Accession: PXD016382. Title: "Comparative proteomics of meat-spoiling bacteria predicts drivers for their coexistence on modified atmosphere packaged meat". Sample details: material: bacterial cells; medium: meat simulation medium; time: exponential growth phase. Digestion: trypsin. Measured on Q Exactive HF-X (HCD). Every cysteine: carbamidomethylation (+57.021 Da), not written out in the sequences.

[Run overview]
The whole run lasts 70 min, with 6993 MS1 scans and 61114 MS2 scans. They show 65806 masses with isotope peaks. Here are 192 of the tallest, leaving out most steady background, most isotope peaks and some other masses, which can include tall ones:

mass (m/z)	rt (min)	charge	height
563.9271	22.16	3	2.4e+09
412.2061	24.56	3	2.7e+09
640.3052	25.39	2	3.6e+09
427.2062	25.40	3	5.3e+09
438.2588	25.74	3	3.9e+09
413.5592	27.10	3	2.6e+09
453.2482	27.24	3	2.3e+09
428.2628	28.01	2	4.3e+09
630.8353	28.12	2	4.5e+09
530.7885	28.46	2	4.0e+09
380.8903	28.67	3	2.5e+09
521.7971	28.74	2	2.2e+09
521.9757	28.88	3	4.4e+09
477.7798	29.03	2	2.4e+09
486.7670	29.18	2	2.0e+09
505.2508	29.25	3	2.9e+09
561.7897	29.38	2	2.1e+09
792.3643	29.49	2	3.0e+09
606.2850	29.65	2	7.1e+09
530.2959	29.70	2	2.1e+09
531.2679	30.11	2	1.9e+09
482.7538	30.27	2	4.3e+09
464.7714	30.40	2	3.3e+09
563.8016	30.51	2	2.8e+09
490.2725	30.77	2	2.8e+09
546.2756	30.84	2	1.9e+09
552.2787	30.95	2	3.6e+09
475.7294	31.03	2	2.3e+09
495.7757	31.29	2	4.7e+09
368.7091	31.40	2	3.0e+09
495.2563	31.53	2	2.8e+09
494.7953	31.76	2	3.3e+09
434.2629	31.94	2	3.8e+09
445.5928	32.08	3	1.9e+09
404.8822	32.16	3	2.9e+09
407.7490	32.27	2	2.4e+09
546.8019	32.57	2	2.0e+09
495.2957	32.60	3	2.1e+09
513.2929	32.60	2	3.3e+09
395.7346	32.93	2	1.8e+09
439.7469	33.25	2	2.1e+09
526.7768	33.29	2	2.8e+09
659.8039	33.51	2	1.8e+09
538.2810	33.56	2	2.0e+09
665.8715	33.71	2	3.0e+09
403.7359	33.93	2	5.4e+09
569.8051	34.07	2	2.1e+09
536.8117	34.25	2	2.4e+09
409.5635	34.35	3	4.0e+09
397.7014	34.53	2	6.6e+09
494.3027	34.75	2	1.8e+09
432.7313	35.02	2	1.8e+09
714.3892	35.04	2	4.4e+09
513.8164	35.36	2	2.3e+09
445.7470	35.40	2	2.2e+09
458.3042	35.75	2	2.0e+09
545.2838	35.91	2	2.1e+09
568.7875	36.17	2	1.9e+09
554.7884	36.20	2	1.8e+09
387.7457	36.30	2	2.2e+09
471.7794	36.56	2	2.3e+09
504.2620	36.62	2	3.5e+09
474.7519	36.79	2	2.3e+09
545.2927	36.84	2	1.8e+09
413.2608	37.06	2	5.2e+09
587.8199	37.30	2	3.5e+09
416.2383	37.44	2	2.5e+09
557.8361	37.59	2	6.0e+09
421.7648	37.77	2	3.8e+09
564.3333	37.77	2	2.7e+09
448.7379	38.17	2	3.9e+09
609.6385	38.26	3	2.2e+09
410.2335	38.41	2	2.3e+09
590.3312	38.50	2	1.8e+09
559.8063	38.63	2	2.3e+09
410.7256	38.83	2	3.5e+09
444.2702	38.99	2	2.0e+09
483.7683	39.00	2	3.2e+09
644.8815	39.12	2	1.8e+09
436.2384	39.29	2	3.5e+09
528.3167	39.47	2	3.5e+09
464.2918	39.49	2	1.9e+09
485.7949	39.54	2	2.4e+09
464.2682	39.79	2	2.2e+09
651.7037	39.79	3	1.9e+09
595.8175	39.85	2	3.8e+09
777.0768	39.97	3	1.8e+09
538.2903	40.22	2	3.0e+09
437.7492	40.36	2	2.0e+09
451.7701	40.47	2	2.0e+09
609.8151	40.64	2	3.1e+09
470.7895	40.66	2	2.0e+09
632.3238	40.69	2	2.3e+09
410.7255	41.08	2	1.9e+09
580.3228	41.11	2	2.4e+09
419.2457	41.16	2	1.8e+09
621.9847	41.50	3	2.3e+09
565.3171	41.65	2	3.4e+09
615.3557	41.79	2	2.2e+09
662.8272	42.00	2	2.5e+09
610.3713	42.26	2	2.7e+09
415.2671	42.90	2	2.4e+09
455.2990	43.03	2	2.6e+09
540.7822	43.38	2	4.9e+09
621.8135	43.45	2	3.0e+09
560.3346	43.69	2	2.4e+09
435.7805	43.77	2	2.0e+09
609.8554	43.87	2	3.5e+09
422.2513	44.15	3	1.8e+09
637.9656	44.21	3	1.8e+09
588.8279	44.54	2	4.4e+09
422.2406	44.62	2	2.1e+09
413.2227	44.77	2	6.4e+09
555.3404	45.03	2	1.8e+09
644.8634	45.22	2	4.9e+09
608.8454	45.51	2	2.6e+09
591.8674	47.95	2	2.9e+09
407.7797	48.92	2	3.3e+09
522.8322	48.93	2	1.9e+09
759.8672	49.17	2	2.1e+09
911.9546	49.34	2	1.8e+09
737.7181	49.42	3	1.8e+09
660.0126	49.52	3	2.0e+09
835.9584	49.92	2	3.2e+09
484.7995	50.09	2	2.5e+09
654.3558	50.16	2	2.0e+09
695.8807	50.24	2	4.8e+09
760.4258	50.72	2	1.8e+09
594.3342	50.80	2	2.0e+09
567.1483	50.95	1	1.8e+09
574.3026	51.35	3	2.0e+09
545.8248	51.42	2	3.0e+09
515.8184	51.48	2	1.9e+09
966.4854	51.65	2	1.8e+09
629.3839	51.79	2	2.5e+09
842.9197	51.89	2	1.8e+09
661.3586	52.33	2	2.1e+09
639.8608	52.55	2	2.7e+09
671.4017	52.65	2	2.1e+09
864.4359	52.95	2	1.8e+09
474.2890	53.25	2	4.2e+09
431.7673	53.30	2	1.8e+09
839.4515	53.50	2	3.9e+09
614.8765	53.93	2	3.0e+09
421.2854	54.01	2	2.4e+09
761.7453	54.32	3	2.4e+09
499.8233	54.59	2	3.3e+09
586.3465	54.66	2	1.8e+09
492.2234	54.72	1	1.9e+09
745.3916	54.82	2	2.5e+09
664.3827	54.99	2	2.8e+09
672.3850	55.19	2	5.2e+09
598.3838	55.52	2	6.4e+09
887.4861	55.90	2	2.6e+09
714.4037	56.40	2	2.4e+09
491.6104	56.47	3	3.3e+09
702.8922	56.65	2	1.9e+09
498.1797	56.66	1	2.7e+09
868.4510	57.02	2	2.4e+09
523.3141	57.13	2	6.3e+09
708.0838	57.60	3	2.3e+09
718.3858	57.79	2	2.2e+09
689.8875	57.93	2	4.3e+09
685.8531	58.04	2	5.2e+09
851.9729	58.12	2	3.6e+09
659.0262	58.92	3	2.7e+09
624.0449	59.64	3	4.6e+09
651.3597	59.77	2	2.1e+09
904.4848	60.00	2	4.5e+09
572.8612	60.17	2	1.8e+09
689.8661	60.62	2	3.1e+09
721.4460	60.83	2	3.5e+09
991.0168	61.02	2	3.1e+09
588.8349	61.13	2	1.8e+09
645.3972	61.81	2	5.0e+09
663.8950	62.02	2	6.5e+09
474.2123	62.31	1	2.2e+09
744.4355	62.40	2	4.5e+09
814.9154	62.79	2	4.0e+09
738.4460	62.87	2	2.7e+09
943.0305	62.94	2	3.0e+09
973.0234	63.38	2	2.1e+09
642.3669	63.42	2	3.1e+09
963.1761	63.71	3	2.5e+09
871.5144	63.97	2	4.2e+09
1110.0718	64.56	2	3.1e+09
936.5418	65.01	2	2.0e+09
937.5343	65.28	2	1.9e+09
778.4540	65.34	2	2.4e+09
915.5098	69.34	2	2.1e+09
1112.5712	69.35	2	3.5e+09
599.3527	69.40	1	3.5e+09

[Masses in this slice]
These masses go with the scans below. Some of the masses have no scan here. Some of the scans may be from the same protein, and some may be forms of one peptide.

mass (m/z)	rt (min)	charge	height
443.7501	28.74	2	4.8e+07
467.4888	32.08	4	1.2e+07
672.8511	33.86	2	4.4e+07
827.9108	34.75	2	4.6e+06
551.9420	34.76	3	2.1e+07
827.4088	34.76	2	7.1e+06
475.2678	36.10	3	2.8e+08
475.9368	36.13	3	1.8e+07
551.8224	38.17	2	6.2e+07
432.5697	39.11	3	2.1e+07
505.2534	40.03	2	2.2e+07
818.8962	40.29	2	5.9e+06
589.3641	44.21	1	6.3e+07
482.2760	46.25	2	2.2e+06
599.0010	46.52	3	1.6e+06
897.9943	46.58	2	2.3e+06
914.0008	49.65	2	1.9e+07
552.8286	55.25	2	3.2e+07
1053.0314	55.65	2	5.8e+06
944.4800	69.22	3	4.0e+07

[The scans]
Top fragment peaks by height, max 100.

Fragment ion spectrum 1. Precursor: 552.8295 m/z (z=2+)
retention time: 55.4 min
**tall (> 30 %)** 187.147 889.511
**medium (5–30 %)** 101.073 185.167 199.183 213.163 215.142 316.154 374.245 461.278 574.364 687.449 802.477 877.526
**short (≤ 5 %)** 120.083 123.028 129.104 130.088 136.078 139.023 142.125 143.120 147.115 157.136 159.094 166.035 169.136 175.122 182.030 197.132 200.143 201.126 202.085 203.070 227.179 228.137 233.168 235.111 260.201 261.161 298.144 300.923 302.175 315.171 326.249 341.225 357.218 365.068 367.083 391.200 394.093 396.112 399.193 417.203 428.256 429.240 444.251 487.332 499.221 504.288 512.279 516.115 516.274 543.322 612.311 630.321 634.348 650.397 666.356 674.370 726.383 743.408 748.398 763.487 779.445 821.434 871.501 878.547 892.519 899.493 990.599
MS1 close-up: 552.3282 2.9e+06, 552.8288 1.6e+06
Annotation: 129.10 = y1-18; 130.09 = y1-17; 147.12 = y1; 187.15 = a2; 197.13 = b2-18; 199.18 = int. LI-28; 200.14 = int. NL-28; 201.13 = int. LS; 202.09 = int. SN; 203.07 = int. SD; 215.14 = b2; 227.18 = int. LI; 228.14 = int. NL; 260.20 = y2; 298.14 = int. LSD-18; 302.18 = b3; 315.17 = int. ISN; 316.15 = int. LSD; 357.22 = y3-17; 374.25 = y3; 399.19 = b4-18; 417.20 = b4; 428.26 = int. LISN; 429.24 = int. LSDL; 444.25 = y4-17; 461.28 = y4; 512.28 = b5-18; 543.32 = precursor-18^2; 574.36 = y5; 687.45 = y6; 802.48 = y7; 871.50 = y8-18; 889.51 = y8
Leading candidate: TLSDLISNLK selected as M+1
Posterior probability: 0.99

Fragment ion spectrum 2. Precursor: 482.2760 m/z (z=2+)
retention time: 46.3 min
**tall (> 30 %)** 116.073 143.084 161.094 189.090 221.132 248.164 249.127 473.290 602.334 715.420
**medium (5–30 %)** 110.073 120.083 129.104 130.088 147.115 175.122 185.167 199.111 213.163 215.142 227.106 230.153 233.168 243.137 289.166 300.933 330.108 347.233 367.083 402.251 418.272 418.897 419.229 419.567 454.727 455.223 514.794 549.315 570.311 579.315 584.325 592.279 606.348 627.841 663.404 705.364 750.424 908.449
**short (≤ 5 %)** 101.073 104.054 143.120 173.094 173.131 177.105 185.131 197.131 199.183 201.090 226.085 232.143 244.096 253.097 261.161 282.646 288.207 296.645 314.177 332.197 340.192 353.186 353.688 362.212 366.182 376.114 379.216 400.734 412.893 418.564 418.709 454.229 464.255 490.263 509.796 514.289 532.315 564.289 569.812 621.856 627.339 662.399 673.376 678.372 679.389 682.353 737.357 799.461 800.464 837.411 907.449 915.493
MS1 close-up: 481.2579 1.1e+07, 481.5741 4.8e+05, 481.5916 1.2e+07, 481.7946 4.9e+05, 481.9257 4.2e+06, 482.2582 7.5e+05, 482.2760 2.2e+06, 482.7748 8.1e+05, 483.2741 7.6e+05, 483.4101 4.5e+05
Annotation: 120.08 = imm. F; 175.12 = y1; 221.13 = a2; 232.14 = y2; 249.13 = b2; 289.17 = y3; 314.18 = int. IEA; 362.21 = b3; 402.25 = y4; 473.29 = y5; 584.33 = y6-18; 602.33 = y6; 715.42 = y7
Leading candidate: TFIEALGGR
Posterior probability: 0.99
Probable second peptide in the scan: STPELDHLMAVTK, 3+, precursor 481.26. Ions: 147.12 = y1; 189.09 = b2; 248.16 = y2; 347.23 = y3; 418.27 = y4; 549.32 = y5; 662.40 = y6; 799.46 = y7

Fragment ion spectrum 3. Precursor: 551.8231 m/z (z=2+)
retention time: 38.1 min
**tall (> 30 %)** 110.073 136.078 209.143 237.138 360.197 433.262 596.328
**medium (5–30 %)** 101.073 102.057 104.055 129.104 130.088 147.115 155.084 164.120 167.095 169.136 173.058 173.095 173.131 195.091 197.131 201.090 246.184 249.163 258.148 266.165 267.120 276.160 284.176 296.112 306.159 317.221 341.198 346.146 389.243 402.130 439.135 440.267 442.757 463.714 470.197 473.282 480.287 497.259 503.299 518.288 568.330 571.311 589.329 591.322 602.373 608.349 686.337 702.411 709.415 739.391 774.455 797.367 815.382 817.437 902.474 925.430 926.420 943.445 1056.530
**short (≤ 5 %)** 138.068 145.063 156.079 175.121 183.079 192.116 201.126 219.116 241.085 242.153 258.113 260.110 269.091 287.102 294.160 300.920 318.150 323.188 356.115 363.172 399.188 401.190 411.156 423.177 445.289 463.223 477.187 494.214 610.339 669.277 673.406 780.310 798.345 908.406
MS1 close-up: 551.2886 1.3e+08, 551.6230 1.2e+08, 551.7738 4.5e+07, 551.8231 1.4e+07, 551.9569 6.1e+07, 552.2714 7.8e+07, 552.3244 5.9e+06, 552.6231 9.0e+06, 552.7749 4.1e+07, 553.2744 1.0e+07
Annotation: 101.07 = imm. Q; 173.13 = a2; 175.12 = y1; 201.13 = b2; 442.76 = y8-18^2; 503.30 = y4; 602.37 = y5; 673.41 = y6; 774.46 = y7
Leading candidate: SIQTAVLTNR
Posterior probability: 0.90
Probable second peptide in the scan: DGNDLAEIEK, 2+, precursor 552.27. Ions: 147.12 = y1; 173.06 = b2; 276.16 = y2; 287.10 = b3; 389.24 = y3; 402.13 = b4; 518.29 = y4; 589.33 = y5; 702.41 = y6; 817.44 = y7

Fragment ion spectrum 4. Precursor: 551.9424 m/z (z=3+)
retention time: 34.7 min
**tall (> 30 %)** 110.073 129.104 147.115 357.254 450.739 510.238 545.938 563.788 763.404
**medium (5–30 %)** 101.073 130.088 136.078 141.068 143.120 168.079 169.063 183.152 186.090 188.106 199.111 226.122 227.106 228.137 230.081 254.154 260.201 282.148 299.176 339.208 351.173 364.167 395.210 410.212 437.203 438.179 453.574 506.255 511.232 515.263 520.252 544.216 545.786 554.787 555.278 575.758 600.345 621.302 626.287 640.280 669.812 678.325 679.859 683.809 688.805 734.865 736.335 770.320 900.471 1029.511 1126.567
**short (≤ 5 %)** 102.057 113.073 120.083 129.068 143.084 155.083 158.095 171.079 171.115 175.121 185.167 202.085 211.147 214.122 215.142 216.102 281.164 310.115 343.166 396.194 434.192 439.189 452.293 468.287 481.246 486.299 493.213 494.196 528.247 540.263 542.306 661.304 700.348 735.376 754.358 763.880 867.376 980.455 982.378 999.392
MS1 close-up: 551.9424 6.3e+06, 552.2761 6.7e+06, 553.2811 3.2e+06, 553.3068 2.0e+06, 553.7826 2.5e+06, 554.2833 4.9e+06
Annotation: 101.07 = a1; 102.06 = imm. E; 110.07 = imm. H; 129.10 = y1-18; 130.09 = y1-17; 136.08 = imm. Y; 143.12 = int. GI-28; 147.12 = y1; 158.10 = a2; 168.08 = b2-18; 169.06 = b2-17; 171.12 = int. GI; 183.15 = int. PL-28; 186.09 = b2; 199.11 = int. PE-28; 202.09 = int. ND-28; 211.15 = int. PL; 227.11 = int. PE; 228.14 = int. IN; 230.08 = int. ND; 260.20 = y2; 281.16 = b3-18; 282.15 = b3-17; 299.18 = b3; 343.17 = int. IND; 357.25 = y3; 364.17 = int. PEH; 395.21 = b4-18; 396.19 = b4-17; 437.20 = b8-18^2; 450.74 = y7^2; 468.29 = y4-18; 486.30 = y4; 506.26 = y8-18^2; 510.24 = b5-18; 515.26 = y8^2; 528.25 = b5; 545.94 = precursor-18^3; 554.79 = y9-18^2; 555.28 = y9-17^2; 563.79 = y9^2; 575.76 = b10-18^2; 600.35 = y5; 621.30 = y10^2; 640.28 = b11-18^2; 669.81 = y11-17^2; 678.33 = y11^2; 688.81 = b12-18^2; 734.87 = y12^2; 736.34 = b7-18; 754.36 = b13^2; 763.40 = y6; 770.32 = int. PEHYNE; 900.47 = y7; 1029.51 = y8; 1126.57 = y9
Leading candidate: QGINDPEHYNEPLK
Posterior probability: 0.99

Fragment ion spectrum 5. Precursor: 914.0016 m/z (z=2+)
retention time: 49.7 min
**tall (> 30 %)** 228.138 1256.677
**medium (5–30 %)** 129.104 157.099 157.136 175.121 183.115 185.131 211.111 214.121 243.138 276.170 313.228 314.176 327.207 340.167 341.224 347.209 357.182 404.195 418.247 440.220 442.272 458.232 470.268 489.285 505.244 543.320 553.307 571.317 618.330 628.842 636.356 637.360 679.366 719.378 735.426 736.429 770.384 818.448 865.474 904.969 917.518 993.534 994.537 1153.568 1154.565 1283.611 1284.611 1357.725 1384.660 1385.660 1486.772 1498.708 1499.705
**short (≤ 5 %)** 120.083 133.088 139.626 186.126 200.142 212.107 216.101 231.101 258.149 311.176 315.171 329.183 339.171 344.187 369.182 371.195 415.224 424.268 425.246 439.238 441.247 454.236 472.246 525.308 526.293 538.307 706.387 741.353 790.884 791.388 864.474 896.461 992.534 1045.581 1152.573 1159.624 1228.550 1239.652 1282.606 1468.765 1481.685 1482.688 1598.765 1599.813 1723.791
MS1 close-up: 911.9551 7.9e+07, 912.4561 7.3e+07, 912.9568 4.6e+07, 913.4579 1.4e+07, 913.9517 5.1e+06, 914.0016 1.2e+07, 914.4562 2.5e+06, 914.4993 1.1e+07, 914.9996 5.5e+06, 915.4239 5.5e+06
Annotation: 129.10 = a2; 157.10 = b2; 157.14 = int. AL-28; 175.12 = y1; 185.13 = int. AL; 200.14 = a3; 212.11 = int. PN; 216.10 = int. TN; 228.14 = b3; 231.10 = int. ET; 243.14 = int. LE; 313.23 = a4; 314.18 = int. ALE; 327.21 = int. QVV; 340.17 = int. PNQ; 341.22 = b4; 344.19 = int. LET; 404.20 = y3; 415.22 = int. ALET; 439.24 = int. PNQV; 442.27 = a5; 470.27 = b5; 505.24 = y4; 538.31 = int. PNQVV; 543.32 = a6; 553.31 = b6-18; 571.32 = b6; 618.33 = y5; 628.84 = y11^2; 679.37 = y12^2; 719.38 = y6; 818.45 = y7; 917.52 = y8; 1045.58 = y9; 1159.62 = y10; 1239.65 = y11-17; 1256.68 = y11; 1357.73 = y12; 1468.77 = y13-18; 1486.77 = y13
Leading candidate: GVALETPNQVVTLTNDR
Posterior probability: 0.99

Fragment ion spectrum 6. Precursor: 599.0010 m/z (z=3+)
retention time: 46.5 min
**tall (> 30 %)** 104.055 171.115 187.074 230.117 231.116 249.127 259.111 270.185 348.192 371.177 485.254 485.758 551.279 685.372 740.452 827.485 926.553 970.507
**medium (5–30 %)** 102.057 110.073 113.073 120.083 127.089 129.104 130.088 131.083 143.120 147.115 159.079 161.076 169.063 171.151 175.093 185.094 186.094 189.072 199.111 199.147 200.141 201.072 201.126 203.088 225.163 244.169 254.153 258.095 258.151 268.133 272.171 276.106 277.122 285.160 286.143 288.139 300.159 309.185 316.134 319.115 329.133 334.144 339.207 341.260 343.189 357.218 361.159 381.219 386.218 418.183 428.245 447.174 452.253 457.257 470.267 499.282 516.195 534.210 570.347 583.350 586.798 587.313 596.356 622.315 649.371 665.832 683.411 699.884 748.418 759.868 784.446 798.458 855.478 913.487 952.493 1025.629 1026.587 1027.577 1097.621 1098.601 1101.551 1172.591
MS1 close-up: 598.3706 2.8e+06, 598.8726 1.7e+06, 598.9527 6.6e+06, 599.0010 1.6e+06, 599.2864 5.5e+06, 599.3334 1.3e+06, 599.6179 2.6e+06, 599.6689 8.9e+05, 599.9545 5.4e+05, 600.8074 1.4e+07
Annotation: 102.06 = a1; 110.07 = imm. H; 129.10 = y1-18; 130.09 = y1-17; 147.12 = y1; 159.08 = a2; 169.06 = b2-18; 187.07 = b2; 300.16 = b3; 499.28 = y15^3; 596.36 = y6; 649.37 = y13^2; 699.88 = y14^2; 748.42 = y15^2; 784.45 = y8; 913.49 = y9; 1026.59 = y10; 1097.62 = y11
Leading candidate: EGIPTSLAIETSGHAALK
Posterior probability: 0.90
Probable second peptide in the scan: VAVVSGLIANPR, 2+, precursor 598.37. Ions: 171.12 = b2; 270.19 = b3; 386.22 = y3; 457.26 = y4; 570.35 = y5; 740.45 = y7; 827.49 = y8; 926.55 = y9; 1025.63 = y10

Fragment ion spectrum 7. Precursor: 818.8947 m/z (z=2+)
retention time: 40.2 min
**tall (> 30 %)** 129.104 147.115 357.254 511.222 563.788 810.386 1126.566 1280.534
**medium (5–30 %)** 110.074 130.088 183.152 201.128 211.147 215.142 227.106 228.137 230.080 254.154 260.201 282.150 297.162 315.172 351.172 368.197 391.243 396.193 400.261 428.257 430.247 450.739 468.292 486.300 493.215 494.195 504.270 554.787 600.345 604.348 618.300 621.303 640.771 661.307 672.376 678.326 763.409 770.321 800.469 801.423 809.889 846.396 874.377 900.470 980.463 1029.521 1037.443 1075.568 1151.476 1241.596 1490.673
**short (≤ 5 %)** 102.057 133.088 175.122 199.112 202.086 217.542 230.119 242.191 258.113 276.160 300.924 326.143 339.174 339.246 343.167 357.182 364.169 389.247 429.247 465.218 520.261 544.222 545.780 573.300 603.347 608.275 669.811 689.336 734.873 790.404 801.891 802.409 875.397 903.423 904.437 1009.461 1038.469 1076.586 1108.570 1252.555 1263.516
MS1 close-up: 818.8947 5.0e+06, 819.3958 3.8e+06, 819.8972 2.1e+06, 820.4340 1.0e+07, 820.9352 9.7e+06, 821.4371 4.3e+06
Relative to scan 4, this peptide measures about 17.03 Da lighter. Shared peaks include scan 4's y7, y7^2, y8, y9, y9^2, y10^2, y11^2 and y12^2. Shifted by that mass: that scan's b3 to 282.15, b5 to 511.22.
Annotation: 102.06 = imm. E; 110.07 = imm. H; 129.10 = y1-18; 130.09 = y1-17; 147.12 = y1; 183.15 = int. PL-28; 199.11 = int. PE-28; 202.09 = int. ND-28; 211.15 = int. PL; 227.11 = int. PE; 228.14 = int. IN; 230.08 = int. ND; 242.19 = y2-18; 254.15 = a3; 260.20 = y2; 282.15 = b3; 339.25 = y3-18; 343.17 = int. IND; 357.25 = y3; 364.17 = int. PEH; 368.20 = a4; 396.19 = b4; 450.74 = y7^2; 468.29 = y4-18; 486.30 = y4; 493.22 = b5-18; 494.20 = b5-17; 511.22 = b5; 544.22 = int. EHYN; 554.79 = y9-18^2; 563.79 = y9^2; 600.35 = y5; 608.28 = b6; 621.30 = y10^2; 640.77 = b11^2; 669.81 = y11-17^2; 678.33 = y11^2; 734.87 = y12^2; 763.41 = y6; 770.32 = int. PEHYNE; 809.89 = precursor-18^2; 810.39 = precursor-17^2; 874.38 = b8; 900.47 = y7; 1029.52 = y8; 1037.44 = b9; 1126.57 = y9; 1241.60 = y10; 1263.52 = b11-17; 1280.53 = b11; 1490.67 = b13
Leading candidate: [Gln->pyro-Glu]-QGINDPEHYNEPLK
Posterior probability: 0.99

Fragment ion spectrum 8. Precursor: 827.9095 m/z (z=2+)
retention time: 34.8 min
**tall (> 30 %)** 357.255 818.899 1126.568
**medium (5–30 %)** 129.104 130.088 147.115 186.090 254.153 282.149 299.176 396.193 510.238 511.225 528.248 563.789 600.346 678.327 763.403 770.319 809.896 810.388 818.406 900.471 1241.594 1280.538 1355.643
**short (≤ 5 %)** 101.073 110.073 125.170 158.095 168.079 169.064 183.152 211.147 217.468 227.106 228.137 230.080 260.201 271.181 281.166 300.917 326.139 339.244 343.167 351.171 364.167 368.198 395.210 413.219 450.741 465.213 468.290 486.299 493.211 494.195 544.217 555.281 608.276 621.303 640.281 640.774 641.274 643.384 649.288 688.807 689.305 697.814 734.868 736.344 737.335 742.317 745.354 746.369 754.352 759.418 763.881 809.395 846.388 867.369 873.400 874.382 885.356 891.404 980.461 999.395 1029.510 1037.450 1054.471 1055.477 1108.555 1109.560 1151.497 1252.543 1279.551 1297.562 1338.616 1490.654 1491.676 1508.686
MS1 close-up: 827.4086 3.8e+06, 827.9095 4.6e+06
Annotation: 101.07 = a1; 110.07 = imm. H; 129.10 = y1-18; 130.09 = y1-17; 147.12 = y1; 158.10 = a2; 168.08 = b2-18; 169.06 = b2-17; 183.15 = int. PL-28; 186.09 = b2; 211.15 = int. PL; 227.11 = int. PE; 228.14 = int. IN; 230.08 = int. ND; 260.20 = y2; 271.18 = a3; 281.17 = b3-18; 282.15 = b3-17; 299.18 = b3; 339.24 = y3-18; 343.17 = int. IND; 357.26 = y3; 364.17 = int. PEH; 395.21 = b4-18; 396.19 = b4-17; 413.22 = b4; 450.74 = y7^2; 468.29 = y4-18; 486.30 = y4; 510.24 = b5-18; 511.23 = b5-17; 528.25 = b5; 555.28 = y9-17^2; 563.79 = y9^2; 600.35 = y5; 608.28 = b6-17; 621.30 = y10^2; 640.28 = b11-18^2; 640.77 = b11-17^2; 641.27 = int. PEHYN; 649.29 = b11^2; 678.33 = y11^2; 688.81 = b12-18^2; 689.31 = b12-17^2; 697.81 = b12^2; 734.87 = y12^2; 736.34 = b7-18; 745.35 = b13-18^2; 754.35 = b13^2; 763.40 = y6; 770.32 = int. PEHYNE; 818.41 = precursor-18^2; 818.90 = precursor-17^2; 873.40 = b8-18; 874.38 = b8-17; 891.40 = b8; 900.47 = y7; 1029.51 = y8; 1037.45 = b9-17; 1054.47 = b9; 1055.48 = b9 iso1; 1108.56 = y9-18; 1109.56 = y9-18 iso1; 1126.57 = y9; 1151.50 = b10-17; 1241.59 = y10; 1279.55 = b11-18; 1280.54 = b11-17; 1297.56 = b11; 1338.62 = y11-17; 1355.64 = y11
Leading candidate: QGINDPEHYNEPLK selected as M+1
Posterior probability: 0.99

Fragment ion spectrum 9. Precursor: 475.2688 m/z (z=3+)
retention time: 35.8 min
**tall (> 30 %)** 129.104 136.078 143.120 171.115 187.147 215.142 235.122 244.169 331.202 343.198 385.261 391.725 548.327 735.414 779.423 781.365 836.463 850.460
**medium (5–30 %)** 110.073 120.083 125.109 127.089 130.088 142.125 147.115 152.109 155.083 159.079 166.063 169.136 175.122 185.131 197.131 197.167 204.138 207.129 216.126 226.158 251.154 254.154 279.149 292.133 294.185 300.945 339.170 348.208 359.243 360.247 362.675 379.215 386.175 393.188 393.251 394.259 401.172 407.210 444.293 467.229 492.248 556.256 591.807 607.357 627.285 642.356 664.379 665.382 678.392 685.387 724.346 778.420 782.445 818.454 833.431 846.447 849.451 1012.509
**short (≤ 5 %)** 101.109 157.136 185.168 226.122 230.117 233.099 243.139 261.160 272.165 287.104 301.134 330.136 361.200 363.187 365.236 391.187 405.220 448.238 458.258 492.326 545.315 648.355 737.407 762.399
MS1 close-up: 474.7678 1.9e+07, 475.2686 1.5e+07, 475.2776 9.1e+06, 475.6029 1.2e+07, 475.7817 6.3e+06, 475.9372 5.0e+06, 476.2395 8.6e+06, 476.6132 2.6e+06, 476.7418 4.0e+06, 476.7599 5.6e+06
Annotation: 101.11 = a1; 110.07 = imm. H; 136.08 = imm. Y; 175.12 = y1; 330.14 = int. VDD; 343.20 = y5^2; 361.20 = b7-18^2; 385.26 = y3; 391.73 = y6^2; 401.17 = int. AVDD; 548.33 = y4; 591.81 = y10^2; 642.36 = b6; 648.36 = y11^2; 685.39 = y5; 782.45 = y6; 1012.51 = y8
Leading candidate: KLAVDDPHYPLR
Posterior probability: 0.95
Alternative assignments: KLAVDDPHYPIR - 0.05
Mass alone cannot separate the I and L versions.
Probable second peptide in the scan: VANGDVVFK, 2+, precursor 474.77. Ions: 147.12 = y1; 171.12 = b2; 294.19 = y2; 492.33 = y4; 607.36 = y5; 664.38 = y6; 778.42 = y7

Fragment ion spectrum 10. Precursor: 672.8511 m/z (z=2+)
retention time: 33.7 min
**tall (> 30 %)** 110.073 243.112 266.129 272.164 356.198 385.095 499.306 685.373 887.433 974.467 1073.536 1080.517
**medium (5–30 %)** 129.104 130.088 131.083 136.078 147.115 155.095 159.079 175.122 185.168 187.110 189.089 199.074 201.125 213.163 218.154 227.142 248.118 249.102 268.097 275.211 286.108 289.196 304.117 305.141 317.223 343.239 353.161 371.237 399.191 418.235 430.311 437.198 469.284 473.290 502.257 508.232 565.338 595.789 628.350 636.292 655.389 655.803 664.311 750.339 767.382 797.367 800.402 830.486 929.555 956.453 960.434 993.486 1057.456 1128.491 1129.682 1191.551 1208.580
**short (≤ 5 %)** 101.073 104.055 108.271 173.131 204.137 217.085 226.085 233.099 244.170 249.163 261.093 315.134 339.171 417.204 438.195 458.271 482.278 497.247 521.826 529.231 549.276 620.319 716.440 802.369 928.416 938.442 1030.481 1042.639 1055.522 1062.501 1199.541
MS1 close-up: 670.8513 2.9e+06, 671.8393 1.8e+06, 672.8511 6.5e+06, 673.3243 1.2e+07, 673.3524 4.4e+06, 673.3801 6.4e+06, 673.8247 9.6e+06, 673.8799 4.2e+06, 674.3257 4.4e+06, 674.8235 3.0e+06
Annotation: 131.08 = a2; 159.08 = b2; 175.12 = y1; 244.17 = a3; 272.16 = b3; 343.24 = a4; 371.24 = b4; 458.27 = b5; 482.28 = y4-17; 499.31 = y4; 628.35 = y5; 685.37 = y6; 800.40 = y7; 887.43 = y8; 956.45 = y9-18; 974.47 = y9; 1055.52 = y10-18; 1073.54 = y10
Leading candidate: SAIVSSDGEPINR
Posterior probability: 0.99
Probable second peptide in the scan: HQSPEFAMEAAK, 2+, precursor 673.32. Ions: 147.12 = y1; 218.15 = y2; 266.13 = b2; 353.16 = b3; 418.24 = y4; 549.28 = y5; 620.32 = y6; 767.38 = y7; 797.37 = b7; 928.42 = b8; 993.49 = y9; 1057.46 = b9; 1080.52 = y10; 1128.49 = b10; 1208.58 = y11

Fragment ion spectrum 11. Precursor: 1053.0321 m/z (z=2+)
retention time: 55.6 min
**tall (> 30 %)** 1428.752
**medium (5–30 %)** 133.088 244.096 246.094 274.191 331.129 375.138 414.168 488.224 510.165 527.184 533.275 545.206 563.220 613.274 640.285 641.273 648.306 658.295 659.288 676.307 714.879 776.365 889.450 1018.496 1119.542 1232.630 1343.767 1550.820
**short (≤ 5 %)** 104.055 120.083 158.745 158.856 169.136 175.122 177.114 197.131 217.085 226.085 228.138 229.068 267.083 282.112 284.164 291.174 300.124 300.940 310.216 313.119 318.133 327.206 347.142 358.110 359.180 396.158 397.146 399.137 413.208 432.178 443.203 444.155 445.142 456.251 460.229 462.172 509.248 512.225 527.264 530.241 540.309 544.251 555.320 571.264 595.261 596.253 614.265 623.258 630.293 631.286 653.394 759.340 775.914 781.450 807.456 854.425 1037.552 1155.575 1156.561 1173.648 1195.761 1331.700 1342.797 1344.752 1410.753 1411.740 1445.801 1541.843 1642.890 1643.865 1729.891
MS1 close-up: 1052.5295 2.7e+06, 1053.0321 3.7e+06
Annotation: 104.06 = imm. M; 169.14 = int. PV-28; 175.12 = y1; 197.13 = int. PV; 217.09 = int. ES; 226.09 = int. NE-18; 229.07 = b2-17; 244.10 = int. NE; 246.09 = b2; 274.19 = y2; 300.12 = int. EST-18; 310.22 = int. IPV; 313.12 = int. NES-18; 318.13 = int. EST; 331.13 = int. NES; 347.14 = a3; 358.11 = b3-17; 375.14 = b3; 432.18 = int. NEST; 445.14 = b4-17; 462.17 = b4; 533.28 = y5; 540.31 = int. PVLTE; 545.21 = b5-18; 563.22 = b5; 630.29 = y6-18; 648.31 = y6; 653.39 = int. PVLTEL; 658.30 = b6-18; 676.31 = b6; 714.88 = y13^2; 759.34 = y7-17; 776.37 = y7; 854.43 = b8-18; 889.45 = y8; 1018.50 = y9; 1119.54 = y10; 1232.63 = y11; 1331.70 = y12; 1410.75 = y13-18; 1428.75 = y13; 1541.84 = y14; 1642.89 = y15
Leading candidate: MNESTIPVLTELQN[Deamidated]GSDVR selected as M+1
Posterior probability: 0.90

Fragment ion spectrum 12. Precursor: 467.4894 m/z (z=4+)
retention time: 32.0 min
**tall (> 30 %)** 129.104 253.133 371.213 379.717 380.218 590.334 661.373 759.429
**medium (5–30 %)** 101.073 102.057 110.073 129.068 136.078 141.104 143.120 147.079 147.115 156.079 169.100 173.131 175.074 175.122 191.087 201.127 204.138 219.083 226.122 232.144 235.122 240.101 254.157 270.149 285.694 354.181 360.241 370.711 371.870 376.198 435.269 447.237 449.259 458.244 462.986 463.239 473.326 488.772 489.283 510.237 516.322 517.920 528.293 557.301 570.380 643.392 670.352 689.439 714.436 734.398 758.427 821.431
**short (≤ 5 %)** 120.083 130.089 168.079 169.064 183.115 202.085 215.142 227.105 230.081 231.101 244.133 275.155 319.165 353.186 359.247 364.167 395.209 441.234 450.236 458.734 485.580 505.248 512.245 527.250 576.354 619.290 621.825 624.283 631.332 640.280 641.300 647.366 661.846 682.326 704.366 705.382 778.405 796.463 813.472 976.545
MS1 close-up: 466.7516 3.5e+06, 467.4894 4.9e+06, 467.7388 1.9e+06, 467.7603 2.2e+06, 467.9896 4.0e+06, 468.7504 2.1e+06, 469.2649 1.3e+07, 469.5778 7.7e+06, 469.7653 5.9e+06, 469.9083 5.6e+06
Against scan 4, this peptide measures about 213.12 Da heavier. Moved by the same mass: scan 4's y1 to 360.24 (y3 here), y2 to 473.33 (y4 here), y3 to 570.38 (y5 here), y5 to 813.47 (y7 here), y6 to 976.55 (y8 here).
Annotation: 101.07 = a1; 102.06 = imm. E; 110.07 = imm. H; 136.08 = imm. Y; 168.08 = b2-18; 169.06 = b2-17; 175.12 = y1; 232.14 = y2; 285.69 = y5^2; 360.24 = y3; 371.87 = y9^3; 395.21 = b4-18; 447.24 = y11^3; 462.99 = precursor-18^4; 463.24 = precursor-18^4 iso1; 473.33 = y4; 485.58 = y12^3; 488.77 = y8^2; 510.24 = b5-18; 557.30 = y9^2; 570.38 = y5; 621.83 = y10^2; 640.28 = b11-18^2; 670.35 = y11^2; 813.47 = y7; 976.55 = y8
Leading candidate: QGINDPEHYNEPLKGR
Posterior probability: 0.99
Probable second peptide in the scan: ISSMLQQK, 2+, precursor 467.76. Ions: 147.12 = y1; 201.13 = b2; 516.32 = y4; 647.37 = y5; 734.40 = y6; 821.43 = y7

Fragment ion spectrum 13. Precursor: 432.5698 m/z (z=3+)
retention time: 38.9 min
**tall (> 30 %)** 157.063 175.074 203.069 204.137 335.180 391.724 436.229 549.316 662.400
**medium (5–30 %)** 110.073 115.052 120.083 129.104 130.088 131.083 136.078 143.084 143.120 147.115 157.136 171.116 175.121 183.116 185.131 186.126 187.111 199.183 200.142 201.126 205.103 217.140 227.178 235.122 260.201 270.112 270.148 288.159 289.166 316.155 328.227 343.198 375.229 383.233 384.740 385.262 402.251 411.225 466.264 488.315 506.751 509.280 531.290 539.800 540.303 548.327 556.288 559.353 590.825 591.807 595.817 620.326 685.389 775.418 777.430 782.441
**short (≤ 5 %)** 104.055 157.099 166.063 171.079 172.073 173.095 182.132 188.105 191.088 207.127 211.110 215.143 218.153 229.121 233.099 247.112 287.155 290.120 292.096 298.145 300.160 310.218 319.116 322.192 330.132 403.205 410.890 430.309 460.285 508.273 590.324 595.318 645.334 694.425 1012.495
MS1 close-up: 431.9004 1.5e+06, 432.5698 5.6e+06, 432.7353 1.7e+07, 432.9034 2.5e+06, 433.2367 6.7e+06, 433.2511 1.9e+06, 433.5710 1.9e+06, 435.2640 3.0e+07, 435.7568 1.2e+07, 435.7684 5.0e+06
Against scan 9, this peptide measures about 128.10 Da lighter. Recurring here: that scan's y3, y4, y5, y5^2, y6, y6^2, y8 and y10^2.
Annotation: 110.07 = imm. H; 136.08 = imm. Y; 157.14 = a2; 175.12 = y1; 185.13 = b2; 343.20 = y5^2; 385.26 = y3; 391.72 = y6^2; 506.75 = y8^2; 548.33 = y4; 556.29 = y9^2; 591.81 = y10^2; 685.39 = y5; 782.44 = y6; 1012.50 = y8
Leading candidate: LAVDDPHYPLR
Posterior probability: 0.95
Alternative assignments: LAVDDPHYPIR - 0.05
Mass alone cannot separate the I and L versions.

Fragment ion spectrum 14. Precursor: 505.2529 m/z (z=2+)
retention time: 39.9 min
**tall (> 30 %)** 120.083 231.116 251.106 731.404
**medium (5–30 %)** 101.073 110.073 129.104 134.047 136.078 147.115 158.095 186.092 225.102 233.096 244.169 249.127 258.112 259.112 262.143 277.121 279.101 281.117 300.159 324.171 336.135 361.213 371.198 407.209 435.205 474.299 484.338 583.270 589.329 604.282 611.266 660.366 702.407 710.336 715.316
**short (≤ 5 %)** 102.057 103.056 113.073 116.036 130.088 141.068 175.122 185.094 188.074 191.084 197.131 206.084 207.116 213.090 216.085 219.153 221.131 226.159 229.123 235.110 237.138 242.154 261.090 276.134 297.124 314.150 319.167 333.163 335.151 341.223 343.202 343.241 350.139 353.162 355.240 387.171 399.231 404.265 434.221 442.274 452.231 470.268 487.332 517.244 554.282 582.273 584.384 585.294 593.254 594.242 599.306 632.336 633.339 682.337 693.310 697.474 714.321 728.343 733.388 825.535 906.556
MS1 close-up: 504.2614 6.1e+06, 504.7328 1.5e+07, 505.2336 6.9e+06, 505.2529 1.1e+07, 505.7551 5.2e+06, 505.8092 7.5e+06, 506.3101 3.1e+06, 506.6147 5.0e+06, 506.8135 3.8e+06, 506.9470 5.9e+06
Annotation: 129.10 = y1-18; 130.09 = y1-17; 136.08 = imm. Y; 147.12 = y1; 251.11 = a2; 258.11 = int. AAD; 261.09 = b2-18; 262.14 = y2; 279.10 = b2; 300.16 = int. ADL; 343.20 = y3-18; 350.14 = b3; 361.21 = y3; 371.20 = int. AADL; 399.23 = int. ADLV; 474.30 = y4; 589.33 = y5; 660.37 = y6; 731.40 = y7
Leading candidate: DYAADLVDK
Posterior probability: 0.99
Probable second peptide in the scan: NAQIQLVPK, 2+, precursor 505.81. Ions: 244.17 = y2; 314.15 = b3; 343.24 = y3; 584.38 = y5; 697.47 = y6; 825.54 = y7

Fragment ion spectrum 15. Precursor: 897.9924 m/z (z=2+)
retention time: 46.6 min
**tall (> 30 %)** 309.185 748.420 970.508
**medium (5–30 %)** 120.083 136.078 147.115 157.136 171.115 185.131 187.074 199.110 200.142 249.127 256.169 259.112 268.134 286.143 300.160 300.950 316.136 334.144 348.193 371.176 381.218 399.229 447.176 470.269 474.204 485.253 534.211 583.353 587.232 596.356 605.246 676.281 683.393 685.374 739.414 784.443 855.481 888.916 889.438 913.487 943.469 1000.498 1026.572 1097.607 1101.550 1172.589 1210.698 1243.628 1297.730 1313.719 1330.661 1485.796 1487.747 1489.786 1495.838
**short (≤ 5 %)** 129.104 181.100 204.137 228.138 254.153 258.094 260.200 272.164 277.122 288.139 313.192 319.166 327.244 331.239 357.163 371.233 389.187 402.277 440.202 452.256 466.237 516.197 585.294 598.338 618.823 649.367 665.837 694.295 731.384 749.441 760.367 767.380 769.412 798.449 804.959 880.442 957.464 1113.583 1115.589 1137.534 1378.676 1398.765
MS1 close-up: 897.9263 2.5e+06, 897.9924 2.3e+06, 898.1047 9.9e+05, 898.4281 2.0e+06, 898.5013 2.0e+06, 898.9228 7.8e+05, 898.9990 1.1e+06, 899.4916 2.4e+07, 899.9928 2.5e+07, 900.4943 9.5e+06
Same neutral mass as scan 6, at another charge and at about the same time. Shared peaks include scan 6's y1, y6, y8, y9, y10, y11, y13^2 and y15^2.
Annotation: 129.10 = y1-18; 147.12 = y1; 187.07 = b2; 256.17 = int. AAL; 260.20 = y2; 268.13 = int. PTS-18; 272.16 = a3; 286.14 = int. PTS; 300.16 = b3; 331.24 = y3; 399.23 = int. IPTS; 402.28 = y4; 470.27 = int. PTSLA; 583.35 = int. PTSLAI; 585.29 = b6; 596.36 = y6; 649.37 = y13^2; 683.39 = y7; 739.41 = y15-18^2; 748.42 = y15^2; 769.41 = b8; 784.44 = y8; 804.96 = y16^2; 913.49 = y9; 1026.57 = y10; 1097.61 = y11; 1210.70 = y12; 1297.73 = y13; 1398.77 = y14; 1495.84 = y15
Leading candidate: EGIPTSLAIETSGHAALK
Posterior probability: 0.99

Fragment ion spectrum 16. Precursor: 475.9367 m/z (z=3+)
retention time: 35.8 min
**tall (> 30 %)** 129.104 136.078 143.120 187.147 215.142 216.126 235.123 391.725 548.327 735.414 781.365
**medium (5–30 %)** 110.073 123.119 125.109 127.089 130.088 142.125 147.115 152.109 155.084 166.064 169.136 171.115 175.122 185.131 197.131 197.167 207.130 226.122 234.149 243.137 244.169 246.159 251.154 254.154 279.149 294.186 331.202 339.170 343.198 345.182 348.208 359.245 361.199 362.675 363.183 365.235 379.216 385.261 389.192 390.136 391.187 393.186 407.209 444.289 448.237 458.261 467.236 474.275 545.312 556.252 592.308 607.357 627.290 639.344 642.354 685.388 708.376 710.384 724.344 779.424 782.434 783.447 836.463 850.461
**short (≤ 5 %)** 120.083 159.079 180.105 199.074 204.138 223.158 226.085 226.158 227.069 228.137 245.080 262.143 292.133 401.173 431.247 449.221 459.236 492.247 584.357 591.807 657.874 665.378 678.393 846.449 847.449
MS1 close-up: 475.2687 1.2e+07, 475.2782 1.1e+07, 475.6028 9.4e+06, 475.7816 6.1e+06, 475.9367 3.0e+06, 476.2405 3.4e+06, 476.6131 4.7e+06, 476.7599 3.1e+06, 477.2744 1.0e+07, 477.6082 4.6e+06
Annotation: 110.07 = imm. H; 136.08 = imm. Y; 175.12 = y1; 343.20 = y5^2; 361.20 = b7-18^2; 385.26 = y3; 391.73 = y6^2; 548.33 = y4; 591.81 = y10^2; 592.31 = y10^2 iso1; 639.34 = y11-18^2; 642.35 = b6; 685.39 = y5
Leading candidate: KLAVDDPHYPLR selected as M+2
Posterior probability: 0.98

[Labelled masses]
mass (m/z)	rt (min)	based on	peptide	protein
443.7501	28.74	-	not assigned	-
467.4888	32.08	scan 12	QGINDPEHYNEPLKGR	Phosphomannomutase/phosphoglucomutase (A0A7Z8CZ05)
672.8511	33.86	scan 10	SAIVSSDGEPINR	Phosphomannomutase/phosphoglucomutase (A0A7Z8CZ05)
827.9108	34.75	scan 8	QGINDPEHYNEPLK selected as M+1	Phosphomannomutase/phosphoglucomutase (A0A7Z8CZ05)
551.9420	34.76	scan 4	QGINDPEHYNEPLK	Phosphomannomutase/phosphoglucomutase (A0A7Z8CZ05)
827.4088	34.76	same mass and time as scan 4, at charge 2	QGINDPEHYNEPLK	Phosphomannomutase/phosphoglucomutase (A0A7Z8CZ05)
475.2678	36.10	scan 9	KLAVDDPHYPLR	Phosphomannomutase/phosphoglucomutase (A0A7Z8CZ05)
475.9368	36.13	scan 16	KLAVDDPHYPLR selected as M+2	Phosphomannomutase/phosphoglucomutase (A0A7Z8CZ05)
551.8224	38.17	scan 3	SIQTAVLTNR	Phosphomannomutase/phosphoglucomutase (A0A7Z8CZ05)
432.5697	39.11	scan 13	LAVDDPHYPLR	Phosphomannomutase/phosphoglucomutase (A0A7Z8CZ05)
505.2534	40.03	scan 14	DYAADLVDK	Phosphomannomutase/phosphoglucomutase (A0A7Z8CZ05)
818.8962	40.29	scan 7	[Gln->pyro-Glu]-QGINDPEHYNEPLK	Phosphomannomutase/phosphoglucomutase (A0A7Z8CZ05)
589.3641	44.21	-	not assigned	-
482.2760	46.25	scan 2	TFIEALGGR	Phosphomannomutase/phosphoglucomutase (A0A7Z8CZ05)
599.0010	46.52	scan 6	EGIPTSLAIETSGHAALK	Phosphomannomutase/phosphoglucomutase (A0A7Z8CZ05)
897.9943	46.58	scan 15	EGIPTSLAIETSGHAALK	Phosphomannomutase/phosphoglucomutase (A0A7Z8CZ05)
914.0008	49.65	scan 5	GVALETPNQVVTLTNDR	Phosphomannomutase/phosphoglucomutase (A0A7Z8CZ05)
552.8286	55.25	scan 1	TLSDLISNLK selected as M+1	Phosphomannomutase/phosphoglucomutase (A0A7Z8CZ05)
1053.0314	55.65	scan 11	MNESTIPVLTELQN[Deamidated]GSDVR selected as M+1	Phosphomannomutase/phosphoglucomutase (A0A7Z8CZ05)
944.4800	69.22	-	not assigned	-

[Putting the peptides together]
- Scans 1, 2, 3, 4, 5, 6, 7, 8, 9, 10, 11, 12, 13, 14, 15 and 16: 12 peptides of Phosphomannomutase/phosphoglucomutase (CKN69_08500, A0A7Z8CZ05). These scans cover residues 1-36, 53-64, 176-184, 187-202, 255-264, 278-290, 322-330, 351-368 and 396-405 of its 511 residues.